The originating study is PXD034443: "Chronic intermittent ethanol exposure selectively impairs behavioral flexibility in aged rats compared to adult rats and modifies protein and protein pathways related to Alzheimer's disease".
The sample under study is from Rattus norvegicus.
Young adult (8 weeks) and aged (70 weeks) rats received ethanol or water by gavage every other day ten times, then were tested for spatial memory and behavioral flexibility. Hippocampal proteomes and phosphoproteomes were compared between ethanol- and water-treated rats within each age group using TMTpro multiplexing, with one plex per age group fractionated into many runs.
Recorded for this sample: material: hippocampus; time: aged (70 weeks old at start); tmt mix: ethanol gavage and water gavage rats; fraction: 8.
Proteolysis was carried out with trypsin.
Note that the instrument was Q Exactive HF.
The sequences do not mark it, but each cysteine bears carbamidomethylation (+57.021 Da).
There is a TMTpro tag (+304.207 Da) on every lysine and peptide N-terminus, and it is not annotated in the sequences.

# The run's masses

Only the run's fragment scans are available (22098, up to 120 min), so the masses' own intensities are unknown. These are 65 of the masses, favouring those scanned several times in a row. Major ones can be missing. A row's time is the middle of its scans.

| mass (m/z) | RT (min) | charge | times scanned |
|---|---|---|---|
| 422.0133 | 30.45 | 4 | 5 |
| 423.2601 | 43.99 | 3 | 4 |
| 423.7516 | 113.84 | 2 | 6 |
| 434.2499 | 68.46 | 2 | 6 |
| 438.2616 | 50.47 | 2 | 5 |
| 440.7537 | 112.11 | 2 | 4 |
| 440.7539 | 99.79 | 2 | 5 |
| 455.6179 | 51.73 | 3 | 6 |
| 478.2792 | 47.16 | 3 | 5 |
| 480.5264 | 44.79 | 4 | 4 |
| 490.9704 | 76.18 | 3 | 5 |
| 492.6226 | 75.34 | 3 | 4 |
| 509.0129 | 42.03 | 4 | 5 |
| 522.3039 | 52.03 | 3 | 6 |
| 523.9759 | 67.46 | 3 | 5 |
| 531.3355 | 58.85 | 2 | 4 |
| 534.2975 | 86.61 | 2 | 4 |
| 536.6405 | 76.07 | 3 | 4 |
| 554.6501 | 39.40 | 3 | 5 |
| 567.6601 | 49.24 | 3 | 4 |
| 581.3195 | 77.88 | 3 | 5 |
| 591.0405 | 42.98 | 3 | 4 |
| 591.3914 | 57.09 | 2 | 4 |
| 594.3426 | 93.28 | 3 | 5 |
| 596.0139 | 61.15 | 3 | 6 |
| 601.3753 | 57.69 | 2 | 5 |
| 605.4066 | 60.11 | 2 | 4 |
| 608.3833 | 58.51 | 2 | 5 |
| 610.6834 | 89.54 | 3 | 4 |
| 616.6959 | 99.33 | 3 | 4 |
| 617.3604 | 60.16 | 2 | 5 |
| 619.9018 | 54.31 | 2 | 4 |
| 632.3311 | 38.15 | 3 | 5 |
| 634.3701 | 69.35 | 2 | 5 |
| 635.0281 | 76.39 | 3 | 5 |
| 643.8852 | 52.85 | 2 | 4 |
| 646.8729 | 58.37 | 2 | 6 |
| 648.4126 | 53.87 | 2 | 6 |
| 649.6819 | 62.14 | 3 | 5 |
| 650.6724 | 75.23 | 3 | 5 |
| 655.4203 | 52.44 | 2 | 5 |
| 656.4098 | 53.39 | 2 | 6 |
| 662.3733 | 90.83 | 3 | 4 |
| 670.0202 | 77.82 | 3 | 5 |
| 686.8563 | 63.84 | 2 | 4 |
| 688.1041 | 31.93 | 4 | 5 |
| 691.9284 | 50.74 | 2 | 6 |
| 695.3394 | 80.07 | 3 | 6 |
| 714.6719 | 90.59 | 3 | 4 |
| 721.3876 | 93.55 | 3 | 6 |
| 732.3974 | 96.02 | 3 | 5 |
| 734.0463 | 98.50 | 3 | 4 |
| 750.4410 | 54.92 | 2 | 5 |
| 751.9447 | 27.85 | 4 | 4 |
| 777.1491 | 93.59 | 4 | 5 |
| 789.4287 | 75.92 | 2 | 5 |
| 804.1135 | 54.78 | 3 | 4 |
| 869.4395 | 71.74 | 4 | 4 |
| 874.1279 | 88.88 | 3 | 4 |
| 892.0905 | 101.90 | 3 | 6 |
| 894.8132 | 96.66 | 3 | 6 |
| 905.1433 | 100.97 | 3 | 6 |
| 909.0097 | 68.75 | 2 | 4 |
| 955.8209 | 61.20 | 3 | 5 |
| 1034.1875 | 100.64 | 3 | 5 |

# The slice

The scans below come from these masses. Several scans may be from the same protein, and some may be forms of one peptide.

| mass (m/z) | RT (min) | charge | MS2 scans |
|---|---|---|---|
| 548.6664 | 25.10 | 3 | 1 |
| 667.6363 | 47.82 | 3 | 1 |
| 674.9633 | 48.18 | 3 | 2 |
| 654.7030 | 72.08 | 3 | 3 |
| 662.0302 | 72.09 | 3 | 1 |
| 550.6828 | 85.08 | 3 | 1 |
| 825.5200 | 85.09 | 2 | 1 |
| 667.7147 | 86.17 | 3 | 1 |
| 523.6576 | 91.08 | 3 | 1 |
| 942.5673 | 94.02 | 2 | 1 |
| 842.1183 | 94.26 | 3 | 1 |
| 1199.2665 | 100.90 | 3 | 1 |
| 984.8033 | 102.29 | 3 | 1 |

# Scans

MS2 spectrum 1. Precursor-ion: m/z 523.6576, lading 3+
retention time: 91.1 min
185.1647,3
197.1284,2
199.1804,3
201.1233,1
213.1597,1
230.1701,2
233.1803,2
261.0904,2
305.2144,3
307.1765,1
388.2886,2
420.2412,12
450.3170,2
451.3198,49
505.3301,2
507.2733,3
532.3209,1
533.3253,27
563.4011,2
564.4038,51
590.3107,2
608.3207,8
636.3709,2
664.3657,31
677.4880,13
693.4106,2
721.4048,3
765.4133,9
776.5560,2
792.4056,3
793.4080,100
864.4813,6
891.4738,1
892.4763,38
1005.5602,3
Best match: DIMEVILK
Estimated confidence: 99%
Peak labels: 185.16 = int(VI-CO), 213.16 = int(VI), 261.09 = int(ME), 305.21 = cleaved tag, 420.24 = b1, 451.32 = y1, 505.33 = a2, 533.33 = b2, 564.40 = y2, 636.37 = a3, 664.37 = b3, 677.49 = y3, 765.41 = a4, 776.56 = y4, 793.41 = b4, 864.48 = a5, 892.48 = b5, 1005.56 = b6

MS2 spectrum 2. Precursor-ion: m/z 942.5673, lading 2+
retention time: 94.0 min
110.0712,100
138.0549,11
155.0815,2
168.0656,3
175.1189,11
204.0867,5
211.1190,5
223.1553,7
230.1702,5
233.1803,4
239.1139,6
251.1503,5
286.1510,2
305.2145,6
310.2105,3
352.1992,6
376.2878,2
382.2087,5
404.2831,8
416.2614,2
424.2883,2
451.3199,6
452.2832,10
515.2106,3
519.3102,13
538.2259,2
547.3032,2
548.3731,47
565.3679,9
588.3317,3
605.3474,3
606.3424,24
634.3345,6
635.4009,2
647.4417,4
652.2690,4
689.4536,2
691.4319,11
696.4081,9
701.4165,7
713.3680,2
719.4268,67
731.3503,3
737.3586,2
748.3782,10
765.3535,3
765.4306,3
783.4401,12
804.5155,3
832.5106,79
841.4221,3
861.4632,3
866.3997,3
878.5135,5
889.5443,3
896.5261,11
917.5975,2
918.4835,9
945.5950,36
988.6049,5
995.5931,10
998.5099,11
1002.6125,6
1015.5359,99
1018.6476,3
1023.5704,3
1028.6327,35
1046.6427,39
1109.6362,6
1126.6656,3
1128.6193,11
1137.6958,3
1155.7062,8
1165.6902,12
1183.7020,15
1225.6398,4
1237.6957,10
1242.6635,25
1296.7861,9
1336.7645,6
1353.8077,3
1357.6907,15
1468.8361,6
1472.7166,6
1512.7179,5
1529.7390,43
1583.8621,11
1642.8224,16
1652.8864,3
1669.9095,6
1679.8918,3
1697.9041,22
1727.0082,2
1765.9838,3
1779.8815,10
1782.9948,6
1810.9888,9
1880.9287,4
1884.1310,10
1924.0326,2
Best match: FLMSLVNQVPK
Estimated confidence: 90%
Peak labels: 305.21 = cleaved tag, 424.29 = a1, 451.32 = y1, 452.28 = b1, 548.37 = y2, 565.37 = b2, 647.44 = y3, 696.41 = b3, 765.43 = b4-H2O, 783.44 = b4, 878.51 = b5-H2O, 889.54 = y5, 896.53 = b5, 988.60 = y6, 995.59 = b6, 1109.64 = b7, 1237.70 = b8, 1336.76 = b9, 1884.13 = precursor
Further peaks fit a co-eluting peptide: VDSILLTHIGDDNLPGINSMLQR [z=3] - 175.12 = y1, 416.26 = y3, 519.31 = b2, 547.30 = y4, 606.34 = b3, 634.33 = y5, 719.43 = b4, 748.38 = y6, 832.51 = b5, 861.46 = y7, 918.48 = y8, 945.60 = b6, 1015.54 = y9, 1046.64 = b7, 1128.62 = y10, 1183.70 = b8, 1242.66 = y11, 1296.79 = b9, 1353.81 = b10, 1357.69 = y12, 1468.84 = b11, 1472.72 = y13, 1529.74 = y14, 1583.86 = b12, 1642.82 = y15, 1697.90 = b13, 1779.88 = y16, 1810.99 = b14, 1880.93 = y17

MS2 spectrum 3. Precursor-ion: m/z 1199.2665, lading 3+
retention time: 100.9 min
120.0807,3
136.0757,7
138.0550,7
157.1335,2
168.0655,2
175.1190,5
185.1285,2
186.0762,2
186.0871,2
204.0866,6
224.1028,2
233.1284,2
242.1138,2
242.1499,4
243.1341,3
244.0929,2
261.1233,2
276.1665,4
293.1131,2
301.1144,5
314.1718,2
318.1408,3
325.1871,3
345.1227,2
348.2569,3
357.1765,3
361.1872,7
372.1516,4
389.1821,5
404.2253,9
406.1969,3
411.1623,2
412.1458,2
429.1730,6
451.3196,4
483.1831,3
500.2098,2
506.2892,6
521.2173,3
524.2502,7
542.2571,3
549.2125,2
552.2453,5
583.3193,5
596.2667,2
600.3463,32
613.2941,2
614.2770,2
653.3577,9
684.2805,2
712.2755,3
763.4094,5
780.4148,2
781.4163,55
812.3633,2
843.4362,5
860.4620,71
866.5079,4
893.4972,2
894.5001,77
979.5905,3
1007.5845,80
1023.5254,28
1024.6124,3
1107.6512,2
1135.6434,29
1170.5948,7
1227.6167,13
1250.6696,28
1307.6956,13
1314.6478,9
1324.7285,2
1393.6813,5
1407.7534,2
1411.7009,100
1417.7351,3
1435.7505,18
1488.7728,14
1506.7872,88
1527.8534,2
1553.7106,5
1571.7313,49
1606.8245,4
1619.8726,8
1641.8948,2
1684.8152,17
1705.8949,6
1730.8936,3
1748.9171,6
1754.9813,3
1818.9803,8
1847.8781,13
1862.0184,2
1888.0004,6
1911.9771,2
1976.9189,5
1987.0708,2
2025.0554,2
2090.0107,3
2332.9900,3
Best match: GGSFQLLQDGQALEYLCPSGFYPYPVQTR
Estimated confidence: 99%
Peak labels: 120.08 = F immonium, 136.08 = Y immonium, 157.13 = int(AL-CO), 175.12 = y1, 185.13 = int(AL), 186.09 = int(GQ), 224.10 = int(PSG-H2O), 233.13 = int(YP-CO), 242.11 = int(PSG), 242.15 = int(QL), 243.13 = int(LE), 244.09 = int(QD), 261.12 = int(YP), 276.17 = y2, 293.11 = int(EY), 301.11 = int(QDG), 314.17 = int(ALE), 325.19 = int(PVQ), 345.12 = int(CPS), 357.18 = int(LQD), 372.15 = int(DGQA), 389.18 = int(PSGF), 404.23 = y3, 406.20 = int(LEY), 429.17 = int(QDGQ), 506.29 = b3, 552.25 = int(PSGFY), 583.32 = y5-NH3, 600.35 = y5, 653.36 = b4, 763.41 = y6, 781.42 = b5, 843.44 = y7-NH3, 860.46 = y7, 866.51 = a6, 894.50 = b6, 979.59 = a7, 1007.58 = b7, 1023.53 = y8, 1107.65 = a8, 1135.64 = b8, 1170.59 = y9, 1227.62 = y10, 1250.67 = b9, 1307.70 = b10, 1314.65 = y11, 1393.68 = y12-H2O, 1407.75 = a11, 1411.70 = y12, 1417.74 = b11-H2O, 1435.75 = b11, 1488.77 = b12-H2O, 1506.79 = b12, 1553.71 = y13-H2O, 1571.73 = y13, 1619.87 = b13, 1684.82 = y14, 1730.89 = b14-H2O, 1748.92 = b14, 1847.88 = y15, 1911.98 = b15, 1976.92 = y16, 2025.06 = b16, 2090.01 = y17

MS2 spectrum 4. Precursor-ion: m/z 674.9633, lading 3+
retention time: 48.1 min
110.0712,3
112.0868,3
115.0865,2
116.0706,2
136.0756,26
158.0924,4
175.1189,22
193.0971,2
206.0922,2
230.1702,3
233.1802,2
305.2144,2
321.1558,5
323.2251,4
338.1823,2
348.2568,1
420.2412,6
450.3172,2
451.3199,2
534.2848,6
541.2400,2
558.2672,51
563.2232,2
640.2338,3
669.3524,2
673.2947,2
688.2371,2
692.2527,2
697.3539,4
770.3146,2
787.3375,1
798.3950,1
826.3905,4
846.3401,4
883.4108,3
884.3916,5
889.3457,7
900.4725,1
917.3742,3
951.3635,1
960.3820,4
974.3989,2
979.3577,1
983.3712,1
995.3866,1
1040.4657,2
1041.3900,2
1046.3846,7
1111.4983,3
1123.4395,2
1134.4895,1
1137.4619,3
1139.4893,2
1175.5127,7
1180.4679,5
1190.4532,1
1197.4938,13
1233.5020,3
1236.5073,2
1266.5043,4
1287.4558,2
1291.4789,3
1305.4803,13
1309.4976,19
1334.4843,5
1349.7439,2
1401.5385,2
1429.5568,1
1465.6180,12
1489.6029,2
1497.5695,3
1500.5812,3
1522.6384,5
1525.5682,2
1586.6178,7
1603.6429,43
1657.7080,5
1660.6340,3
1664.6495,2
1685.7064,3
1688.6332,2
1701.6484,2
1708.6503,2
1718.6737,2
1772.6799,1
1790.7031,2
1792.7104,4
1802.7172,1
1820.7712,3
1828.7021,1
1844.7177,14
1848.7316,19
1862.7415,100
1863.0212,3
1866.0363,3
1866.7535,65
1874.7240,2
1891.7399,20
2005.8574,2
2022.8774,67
Best match: unidentified

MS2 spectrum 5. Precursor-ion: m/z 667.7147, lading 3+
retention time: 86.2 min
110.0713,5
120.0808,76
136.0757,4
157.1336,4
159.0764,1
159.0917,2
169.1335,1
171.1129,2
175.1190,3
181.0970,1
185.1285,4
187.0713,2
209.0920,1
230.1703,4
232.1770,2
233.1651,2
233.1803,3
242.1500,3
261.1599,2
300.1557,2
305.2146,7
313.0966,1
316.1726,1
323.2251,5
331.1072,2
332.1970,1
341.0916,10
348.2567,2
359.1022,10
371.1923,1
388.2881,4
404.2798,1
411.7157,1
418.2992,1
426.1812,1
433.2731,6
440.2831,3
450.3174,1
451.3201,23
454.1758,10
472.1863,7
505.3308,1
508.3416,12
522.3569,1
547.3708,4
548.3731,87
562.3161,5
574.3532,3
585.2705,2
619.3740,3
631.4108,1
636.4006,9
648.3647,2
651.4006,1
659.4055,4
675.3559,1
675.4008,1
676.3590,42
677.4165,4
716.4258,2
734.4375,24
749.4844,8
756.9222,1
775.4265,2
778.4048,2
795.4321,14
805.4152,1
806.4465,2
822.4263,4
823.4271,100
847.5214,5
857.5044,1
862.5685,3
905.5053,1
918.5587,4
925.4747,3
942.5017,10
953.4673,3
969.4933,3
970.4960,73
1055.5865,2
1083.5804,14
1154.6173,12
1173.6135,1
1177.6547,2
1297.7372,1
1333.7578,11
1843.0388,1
Best match: QENFFIALGEPK
Estimated confidence: 99%
Peak labels: 120.08 = F immonium, 157.13 = int(IA-CO), 159.08 = int(GE-CO), 171.11 = int(LG), 185.13 = int(IA), 187.07 = int(GE), 233.17 = int(FI-CO), 242.15 = int(ALG), 261.16 = int(FI), 300.16 = int(LGE), 305.21 = cleaved tag, 332.20 = int(FIA), 371.19 = int(ALGE), 433.27 = b1, 451.32 = y1, 548.37 = y2, 562.32 = b2, 648.36 = a3, 659.41 = y3-H2O, 676.36 = b3, 677.42 = y3, 716.43 = y4-H2O, 734.44 = y4, 795.43 = a4, 805.42 = b4-H2O, 823.43 = b4, 847.52 = y5, 918.56 = y6, 942.50 = a5, 953.47 = b5-NH3, 970.50 = b5, 1055.59 = a6, 1083.58 = b6, 1154.62 = b7

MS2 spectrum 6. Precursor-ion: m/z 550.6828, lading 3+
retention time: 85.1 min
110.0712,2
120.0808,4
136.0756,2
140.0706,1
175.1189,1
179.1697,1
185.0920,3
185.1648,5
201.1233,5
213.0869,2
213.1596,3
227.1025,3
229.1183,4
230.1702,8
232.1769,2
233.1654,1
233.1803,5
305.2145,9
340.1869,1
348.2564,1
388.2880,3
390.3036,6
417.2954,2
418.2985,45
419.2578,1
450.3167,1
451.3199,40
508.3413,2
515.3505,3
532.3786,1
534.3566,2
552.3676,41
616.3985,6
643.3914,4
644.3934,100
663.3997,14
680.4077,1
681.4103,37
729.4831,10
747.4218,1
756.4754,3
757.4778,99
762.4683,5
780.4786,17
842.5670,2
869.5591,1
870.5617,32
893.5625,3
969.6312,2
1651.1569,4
Best match: LPEILVETK
Estimated confidence: 99%
Peak labels: 185.16 = int(LV-CO), 201.12 = int(VE-CO), 213.16 = int(LV), 227.10 = int(PE), 229.12 = int(VE), 305.21 = cleaved tag, 340.19 = int(PEI), 390.30 = a1, 418.30 = b1, 451.32 = y1, 515.35 = b2, 534.36 = y2-H2O, 552.37 = y2, 616.40 = a3, 644.39 = b3, 663.40 = y3-H2O, 681.41 = y3, 729.48 = a4, 757.48 = b4, 762.47 = y4-H2O, 780.48 = y4, 842.57 = a5, 870.56 = b5, 893.56 = y5, 969.63 = b6

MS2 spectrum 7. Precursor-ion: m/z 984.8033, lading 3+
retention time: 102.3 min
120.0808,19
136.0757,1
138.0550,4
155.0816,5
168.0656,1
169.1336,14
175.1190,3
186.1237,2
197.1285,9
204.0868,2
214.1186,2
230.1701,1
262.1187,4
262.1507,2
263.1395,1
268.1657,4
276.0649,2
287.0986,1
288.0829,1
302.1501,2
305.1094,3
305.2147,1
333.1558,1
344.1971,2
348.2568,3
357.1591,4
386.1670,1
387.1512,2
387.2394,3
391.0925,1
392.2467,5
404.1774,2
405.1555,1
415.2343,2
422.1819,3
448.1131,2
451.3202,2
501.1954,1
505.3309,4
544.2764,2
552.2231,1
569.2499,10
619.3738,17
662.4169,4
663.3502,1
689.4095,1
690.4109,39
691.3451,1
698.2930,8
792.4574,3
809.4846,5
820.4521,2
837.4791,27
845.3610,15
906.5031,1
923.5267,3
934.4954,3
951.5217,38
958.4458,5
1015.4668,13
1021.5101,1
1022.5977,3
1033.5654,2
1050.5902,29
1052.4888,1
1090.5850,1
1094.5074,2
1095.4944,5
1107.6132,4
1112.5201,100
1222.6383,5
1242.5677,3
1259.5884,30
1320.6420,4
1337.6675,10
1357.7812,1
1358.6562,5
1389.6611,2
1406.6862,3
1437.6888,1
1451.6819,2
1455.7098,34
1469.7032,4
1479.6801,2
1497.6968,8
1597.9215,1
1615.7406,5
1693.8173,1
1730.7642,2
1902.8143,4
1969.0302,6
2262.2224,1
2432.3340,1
Best match: SLNAFNVGDDCPVFPGLFEFCSR
Estimated confidence: 99%
Peak labels: 120.08 = F immonium, 155.08 = int(PG), 169.13 = int(PV-CO), 175.12 = y1, 186.12 = int(NV-CO), 197.13 = int(PV), 214.12 = int(NV), 262.12 = int(FN), 262.15 = y2, 268.17 = int(PGL), 276.06 = int(DC), 288.08 = int(GDD), 302.15 = int(FPG), 305.21 = cleaved tag, 333.16 = int(NAF), 344.20 = int(PVF), 357.16 = int(CPV), 386.17 = int(NVGD), 387.15 = int(VGDD), 391.09 = int(DDC), 392.25 = b1, 405.16 = y3-NH3, 415.23 = int(FPGL), 422.18 = y3, 448.11 = int(GDDC), 505.33 = b2, 544.28 = int(PGLFE), 552.22 = y4-NH3, 569.25 = y4, 619.37 = b3, 662.42 = a4, 690.41 = b4, 691.35 = int(PGLFEF), 698.29 = y5, 809.48 = a5, 820.45 = b5-NH3, 837.48 = b5, 845.36 = y6, 923.53 = a6, 934.50 = b6-NH3, 951.52 = b6, 958.45 = y7, 1015.47 = y8, 1022.60 = a7, 1033.57 = b7-NH3, 1050.59 = b7, 1090.59 = b8-NH3, 1094.51 = y9-H2O, 1095.49 = y9-NH3, 1107.61 = b8, 1112.52 = y9, 1222.64 = b9, 1242.57 = y10-NH3, 1259.59 = y10, 1320.64 = b10-NH3, 1337.67 = b10, 1358.66 = y11, 1437.69 = y12-H2O, 1455.71 = y12, 1469.70 = a11, 1479.68 = b11-H2O, 1497.70 = b11, 1615.74 = y13, 1693.82 = b13, 1730.76 = y14, 1902.81 = y16

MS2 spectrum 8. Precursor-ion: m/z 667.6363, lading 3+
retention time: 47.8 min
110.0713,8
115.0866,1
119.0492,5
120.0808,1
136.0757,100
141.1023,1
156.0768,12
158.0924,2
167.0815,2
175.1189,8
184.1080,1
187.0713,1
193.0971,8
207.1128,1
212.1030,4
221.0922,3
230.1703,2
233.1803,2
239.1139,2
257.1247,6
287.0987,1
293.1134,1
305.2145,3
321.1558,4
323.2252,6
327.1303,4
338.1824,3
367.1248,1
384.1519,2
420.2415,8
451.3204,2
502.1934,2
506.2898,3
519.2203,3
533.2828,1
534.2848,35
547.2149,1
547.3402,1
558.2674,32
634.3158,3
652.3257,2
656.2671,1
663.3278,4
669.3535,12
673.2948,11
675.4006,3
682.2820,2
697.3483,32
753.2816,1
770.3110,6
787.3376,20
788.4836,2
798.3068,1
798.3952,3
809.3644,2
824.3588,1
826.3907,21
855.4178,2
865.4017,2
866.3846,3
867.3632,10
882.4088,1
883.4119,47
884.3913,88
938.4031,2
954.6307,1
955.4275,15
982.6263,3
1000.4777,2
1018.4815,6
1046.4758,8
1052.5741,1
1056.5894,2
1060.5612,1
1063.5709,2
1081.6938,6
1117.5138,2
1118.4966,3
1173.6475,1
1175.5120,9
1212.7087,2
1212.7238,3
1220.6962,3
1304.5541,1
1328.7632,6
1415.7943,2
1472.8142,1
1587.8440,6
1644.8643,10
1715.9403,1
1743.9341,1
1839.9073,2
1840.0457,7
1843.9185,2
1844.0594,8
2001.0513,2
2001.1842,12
Best match: DNYEGYAPNDGYYR
Estimated confidence: 99%
Peak labels: 136.08 = Y immonium, 158.09 = y1-NH3, 175.12 = y1, 184.11 = int(PN-CO), 187.07 = int(EG), 193.10 = int(GY-CO), 212.10 = int(PN), 221.09 = int(GY), 287.10 = int(NDG), 293.11 = int(YE), 305.21 = cleaved tag, 321.16 = y2-NH3, 327.13 = int(PND), 338.18 = y2, 384.15 = int(PNDG), 420.24 = b1, 506.29 = a2, 534.28 = b2, 547.21 = int(PNDGY), 558.27 = y4, 656.27 = y5-NH3, 669.35 = a3, 673.29 = y5, 697.35 = b3, 770.31 = y6-NH3, 787.34 = y6, 798.40 = a4, 809.36 = b4-NH3, 826.39 = b4, 855.42 = a5, 865.40 = b5-H2O, 866.38 = b5-NH3, 867.36 = y7-NH3, 883.41 = b5, 884.39 = y7, 938.40 = y8-NH3, 955.43 = y8, 1018.48 = a6, 1046.48 = b6, 1117.51 = b7, 1118.50 = y9, 1175.51 = y10, 1304.55 = y11

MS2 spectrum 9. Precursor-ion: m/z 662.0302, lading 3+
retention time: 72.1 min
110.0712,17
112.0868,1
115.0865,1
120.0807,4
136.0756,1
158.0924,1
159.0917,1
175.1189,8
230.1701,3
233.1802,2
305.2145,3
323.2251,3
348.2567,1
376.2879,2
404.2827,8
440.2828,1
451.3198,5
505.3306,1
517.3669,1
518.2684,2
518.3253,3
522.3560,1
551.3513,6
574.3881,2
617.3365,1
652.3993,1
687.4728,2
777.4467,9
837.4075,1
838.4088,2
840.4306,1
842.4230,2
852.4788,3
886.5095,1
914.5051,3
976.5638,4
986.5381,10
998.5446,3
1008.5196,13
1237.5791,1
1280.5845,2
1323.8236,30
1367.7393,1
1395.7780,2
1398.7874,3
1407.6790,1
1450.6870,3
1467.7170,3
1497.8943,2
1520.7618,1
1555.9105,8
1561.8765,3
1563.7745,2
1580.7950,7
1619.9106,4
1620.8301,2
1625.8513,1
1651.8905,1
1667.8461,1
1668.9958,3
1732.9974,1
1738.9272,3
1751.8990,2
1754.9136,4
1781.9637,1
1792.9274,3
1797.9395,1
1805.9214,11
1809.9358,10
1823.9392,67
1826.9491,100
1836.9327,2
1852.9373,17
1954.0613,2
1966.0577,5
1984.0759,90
Best match: VIGLSSDLQQVGGASAR and a sodium ion in place of a proton (+21.982 Da), position not fixed by the fragments
Estimated confidence: 40%
Also possible: another sequence or form (confidence 60%)
Peak labels: 112.09 = R-NH3 immonium, 158.09 = y1-NH3, 175.12 = y1, 305.21 = cleaved tag, 376.29 = a1, 404.28 = b1, 517.37 = b2, 518.27 = y6, 574.39 = b3, 617.34 = y7, 687.47 = b4, 986.54 = y10, 998.54 = b7, 1280.58 = y13-NH3, 1367.74 = b10, 1450.69 = y15-NH3, 1467.72 = y15, 1563.77 = y16-NH3, 1580.80 = y16, 1651.89 = b14, 1738.93 = b15, 1792.93 = b16-NH3, 1984.08 = precursor

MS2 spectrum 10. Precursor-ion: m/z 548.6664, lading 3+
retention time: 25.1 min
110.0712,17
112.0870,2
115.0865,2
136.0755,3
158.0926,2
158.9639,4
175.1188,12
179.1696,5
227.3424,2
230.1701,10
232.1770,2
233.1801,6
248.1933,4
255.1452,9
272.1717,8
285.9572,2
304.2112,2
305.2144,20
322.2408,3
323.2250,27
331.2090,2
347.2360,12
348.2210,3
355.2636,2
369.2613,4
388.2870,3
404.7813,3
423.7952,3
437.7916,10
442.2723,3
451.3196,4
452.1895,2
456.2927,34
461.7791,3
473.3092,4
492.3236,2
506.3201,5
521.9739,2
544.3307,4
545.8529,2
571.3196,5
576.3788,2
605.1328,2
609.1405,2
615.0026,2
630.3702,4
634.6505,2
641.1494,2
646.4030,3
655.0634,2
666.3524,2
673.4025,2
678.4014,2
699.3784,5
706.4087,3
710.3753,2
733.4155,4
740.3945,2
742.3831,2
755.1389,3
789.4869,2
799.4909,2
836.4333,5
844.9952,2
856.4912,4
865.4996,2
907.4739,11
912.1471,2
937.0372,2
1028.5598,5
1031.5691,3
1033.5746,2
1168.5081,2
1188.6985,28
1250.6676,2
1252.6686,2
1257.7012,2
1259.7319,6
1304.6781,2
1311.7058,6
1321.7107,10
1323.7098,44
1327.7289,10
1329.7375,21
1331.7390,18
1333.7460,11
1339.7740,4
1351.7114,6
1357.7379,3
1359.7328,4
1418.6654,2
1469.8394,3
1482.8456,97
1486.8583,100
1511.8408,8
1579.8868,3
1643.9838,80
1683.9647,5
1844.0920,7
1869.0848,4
Best match: KAHQDALPR
Estimated confidence: 99%
Peak labels: 110.07 = H immonium, 112.09 = R-NH3 immonium, 158.09 = y1-NH3, 175.12 = y1, 255.15 = y2-NH3, 272.17 = y2, 305.21 = cleaved tag, 369.26 = b1 2+, 404.78 = b2 2+, 456.29 = y4, 473.31 = b3 2+, 571.32 = y5, 630.37 = b6 2+, 678.40 = b7-NH3 2+, 699.38 = y6, 836.43 = y7, 907.47 = y8, 1188.70 = b5, 1259.73 = b6, 1643.98 = precursor

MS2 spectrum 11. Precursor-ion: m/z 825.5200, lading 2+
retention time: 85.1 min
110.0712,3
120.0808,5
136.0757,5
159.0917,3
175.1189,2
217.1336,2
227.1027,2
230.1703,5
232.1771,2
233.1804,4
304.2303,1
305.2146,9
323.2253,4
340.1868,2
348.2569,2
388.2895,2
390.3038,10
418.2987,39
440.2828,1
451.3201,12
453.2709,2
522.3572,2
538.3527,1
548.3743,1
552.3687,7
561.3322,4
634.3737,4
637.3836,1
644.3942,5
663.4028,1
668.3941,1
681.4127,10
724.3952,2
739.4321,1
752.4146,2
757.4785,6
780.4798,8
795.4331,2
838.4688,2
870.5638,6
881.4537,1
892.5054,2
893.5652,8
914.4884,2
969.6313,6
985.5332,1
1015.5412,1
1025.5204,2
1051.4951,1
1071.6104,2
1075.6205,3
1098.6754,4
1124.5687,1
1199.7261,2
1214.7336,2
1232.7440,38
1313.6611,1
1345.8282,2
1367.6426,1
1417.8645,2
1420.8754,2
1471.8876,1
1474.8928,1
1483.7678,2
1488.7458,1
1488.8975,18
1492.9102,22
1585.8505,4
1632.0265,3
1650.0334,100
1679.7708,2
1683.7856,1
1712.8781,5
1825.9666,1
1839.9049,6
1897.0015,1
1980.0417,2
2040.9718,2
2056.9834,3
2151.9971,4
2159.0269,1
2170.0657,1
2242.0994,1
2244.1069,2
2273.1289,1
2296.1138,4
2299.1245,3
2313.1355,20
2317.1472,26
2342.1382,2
The same neutral mass as scan 6, at another charge and at about the same time. Shared peaks include scan 6's b4, b5, b6, y1, y2, y3, y4 and y5.
Best match: LPEILVETK
Estimated confidence: 99%
Peak labels: 305.21 = cleaved tag, 340.19 = int(PEI), 390.30 = a1, 418.30 = b1, 451.32 = y1, 453.27 = int(PEIL), 552.37 = y2, 644.39 = b3, 663.40 = y3-H2O, 681.41 = y3, 757.48 = b4, 780.48 = y4, 870.56 = b5, 893.57 = y5, 969.63 = b6, 1098.68 = b7, 1199.73 = b8, 1214.73 = y8-H2O, 1232.74 = y8, 1650.03 = precursor

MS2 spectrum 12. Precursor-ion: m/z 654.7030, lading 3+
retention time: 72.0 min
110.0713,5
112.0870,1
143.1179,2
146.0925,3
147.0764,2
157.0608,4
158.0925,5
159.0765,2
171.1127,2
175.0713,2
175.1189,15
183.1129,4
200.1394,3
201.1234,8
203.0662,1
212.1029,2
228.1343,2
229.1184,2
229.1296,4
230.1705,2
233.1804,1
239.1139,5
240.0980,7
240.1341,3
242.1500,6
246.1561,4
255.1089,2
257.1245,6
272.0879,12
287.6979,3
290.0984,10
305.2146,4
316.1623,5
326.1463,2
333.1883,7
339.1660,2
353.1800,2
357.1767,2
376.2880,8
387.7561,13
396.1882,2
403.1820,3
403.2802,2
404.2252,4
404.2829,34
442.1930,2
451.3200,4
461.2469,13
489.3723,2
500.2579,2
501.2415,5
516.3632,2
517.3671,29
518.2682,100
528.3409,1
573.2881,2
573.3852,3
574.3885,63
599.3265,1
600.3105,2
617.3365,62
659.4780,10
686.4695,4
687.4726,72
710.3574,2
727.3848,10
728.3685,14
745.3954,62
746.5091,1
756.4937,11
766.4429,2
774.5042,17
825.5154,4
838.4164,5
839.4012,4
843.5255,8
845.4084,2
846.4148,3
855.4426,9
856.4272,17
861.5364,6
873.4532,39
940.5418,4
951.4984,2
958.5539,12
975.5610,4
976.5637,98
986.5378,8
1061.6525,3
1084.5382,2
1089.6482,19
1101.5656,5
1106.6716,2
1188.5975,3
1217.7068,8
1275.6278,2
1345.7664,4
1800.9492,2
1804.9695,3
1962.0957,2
Best match: VIGLSSDLQQVGGASAR
Estimated confidence: 99%
Peak labels: 112.09 = R-NH3 immonium, 143.12 = int(IG-CO), 147.08 = int(SS-CO), 157.06 = int(SS-H2O), 158.09 = y1-NH3, 159.08 = int(AS), 171.11 = int(IG), 175.07 = int(SS), 175.12 = y1, 183.11 = int(LS-H2O), 200.14 = int(QV-CO), 201.12 = int(LS), 203.07 = int(SD), 228.13 = int(QV), 229.12 = int(DL), 229.13 = y2-NH3, 242.15 = int(LQ), 246.16 = y2, 257.12 = int(QQ), 272.09 = int(SSD-H2O), 290.10 = int(SSD), 305.21 = cleaved tag, 316.16 = y3-NH3, 333.19 = y3, 357.18 = int(DLQ), 376.29 = a1, 403.18 = int(LSSD), 404.23 = y4, 404.28 = b1, 461.25 = y5, 489.37 = a2, 500.26 = y6-H2O, 501.24 = y6-NH3, 517.37 = b2, 518.27 = y6, 574.39 = b3, 599.33 = y7-H2O, 600.31 = y7-NH3, 617.34 = y7, 659.48 = a4, 687.47 = b4, 727.38 = y8-H2O, 728.37 = y8-NH3, 745.40 = y8, 746.51 = a5, 756.49 = b5-H2O, 774.50 = b5, 843.53 = b6-H2O, 855.44 = y9-H2O, 856.43 = y9-NH3, 861.54 = b6, 873.45 = y9, 958.55 = b7-H2O, 976.56 = b7, 986.54 = y10, 1061.65 = a8, 1084.54 = y11-NH3, 1089.65 = b8, 1101.57 = y11, 1188.60 = y12, 1217.71 = b9, 1275.63 = y13, 1345.77 = b10, 1962.10 = precursor

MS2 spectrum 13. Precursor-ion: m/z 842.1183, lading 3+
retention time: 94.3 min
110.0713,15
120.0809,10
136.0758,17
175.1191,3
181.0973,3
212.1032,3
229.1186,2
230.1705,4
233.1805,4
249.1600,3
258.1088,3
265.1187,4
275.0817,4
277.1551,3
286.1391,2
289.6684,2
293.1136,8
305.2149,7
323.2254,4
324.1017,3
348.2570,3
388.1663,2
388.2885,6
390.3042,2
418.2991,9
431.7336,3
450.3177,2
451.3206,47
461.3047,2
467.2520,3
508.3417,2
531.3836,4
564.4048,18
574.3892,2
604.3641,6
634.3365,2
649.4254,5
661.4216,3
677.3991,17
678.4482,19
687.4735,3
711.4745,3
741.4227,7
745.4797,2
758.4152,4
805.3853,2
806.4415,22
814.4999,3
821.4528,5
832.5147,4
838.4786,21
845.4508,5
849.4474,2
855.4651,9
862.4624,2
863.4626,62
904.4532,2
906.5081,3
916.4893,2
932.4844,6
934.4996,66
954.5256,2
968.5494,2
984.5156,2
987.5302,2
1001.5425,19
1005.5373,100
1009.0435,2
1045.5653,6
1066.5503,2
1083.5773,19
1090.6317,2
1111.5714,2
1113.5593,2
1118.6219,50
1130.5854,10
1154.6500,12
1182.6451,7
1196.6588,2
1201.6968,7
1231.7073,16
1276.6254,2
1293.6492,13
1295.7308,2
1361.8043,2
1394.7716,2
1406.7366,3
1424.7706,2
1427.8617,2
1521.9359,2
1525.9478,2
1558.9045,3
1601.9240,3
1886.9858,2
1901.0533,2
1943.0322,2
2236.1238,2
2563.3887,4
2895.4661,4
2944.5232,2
Best match: LCVEGAALIYEYCNLK
Estimated confidence: 99%
Peak labels: 136.08 = Y immonium, 229.12 = int(VE), 249.16 = int(IY-CO), 258.11 = int(EGA), 265.12 = int(YE-CO), 275.08 = int(CN), 277.16 = int(IY), 286.14 = int(VEG), 293.11 = int(YE), 305.21 = cleaved tag, 324.10 = int(YC), 388.17 = int(CNL), 390.30 = a1, 418.30 = b1, 451.32 = y1, 564.40 = y2, 661.42 = y3-NH3, 677.40 = b3, 678.45 = y3, 806.44 = b4, 821.45 = y4-NH3, 838.48 = y4, 845.45 = b5-H2O, 863.46 = b5, 906.51 = a6, 916.49 = b6-H2O, 934.50 = b6, 984.52 = y5-NH3, 987.53 = b7-H2O, 1001.54 = y5, 1005.54 = b7, 1090.63 = a8, 1113.56 = y6-NH3, 1118.62 = b8, 1130.59 = y6, 1231.71 = b9, 1276.63 = y7-NH3, 1293.65 = y7, 1394.77 = b10, 1406.74 = y8

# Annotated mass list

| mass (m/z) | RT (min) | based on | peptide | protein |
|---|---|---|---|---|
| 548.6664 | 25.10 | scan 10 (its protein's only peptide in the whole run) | KAHQDALPR | Crat (rests on one peptide) |
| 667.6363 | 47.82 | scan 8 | DNYEGYAPNDGYYR | Sv2b |
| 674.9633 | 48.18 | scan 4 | unknown | - |
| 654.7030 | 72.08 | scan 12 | VIGLSSDLQQVGGASAR | Eif3f |
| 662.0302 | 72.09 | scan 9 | VIGLSSDLQQVGGASAR and a sodium ion in place of a proton (+21.982 Da), position not fixed by the fragments (only a guess) | Eif3f, if the peptide is right |
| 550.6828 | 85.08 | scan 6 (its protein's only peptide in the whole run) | LPEILVETK | Ldhd (rests on one peptide) |
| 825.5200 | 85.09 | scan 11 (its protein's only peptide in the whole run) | LPEILVETK | Ldhd (rests on one peptide) |
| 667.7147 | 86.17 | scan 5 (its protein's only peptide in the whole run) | QENFFIALGEPK | Slc8a3 (rests on one peptide) |
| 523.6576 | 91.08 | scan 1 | DIMEVILK | L2hgdh |
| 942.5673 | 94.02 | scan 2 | FLMSLVNQVPK | Eif3f |
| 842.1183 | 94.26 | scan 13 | LCVEGAALIYEYCNLK | L2hgdh |
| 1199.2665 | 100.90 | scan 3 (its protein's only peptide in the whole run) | GGSFQLLQDGQALEYLCPSGFYPYPVQTR | Cfb (rests on one peptide) |
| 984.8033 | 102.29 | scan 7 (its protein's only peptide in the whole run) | SLNAFNVGDDCPVFPGLFEFCSR | Hdac3 (rests on one peptide) |

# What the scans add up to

- Scans 1 and 13: 2 peptides of L-2-hydroxyglutarate dehydrogenase, mitochondrial (L2hgdh, D3ZVS2). These scans cover residues 112-127 and 347-354 of its 471 residues.
- Scans 2 and 12: 2 peptides of Eukaryotic translation initiation factor 3 subunit F (Eif3f, D4AC36). These scans cover residues 266-282 and 311-321 of its 361 residues. Scan 9 may belong here too.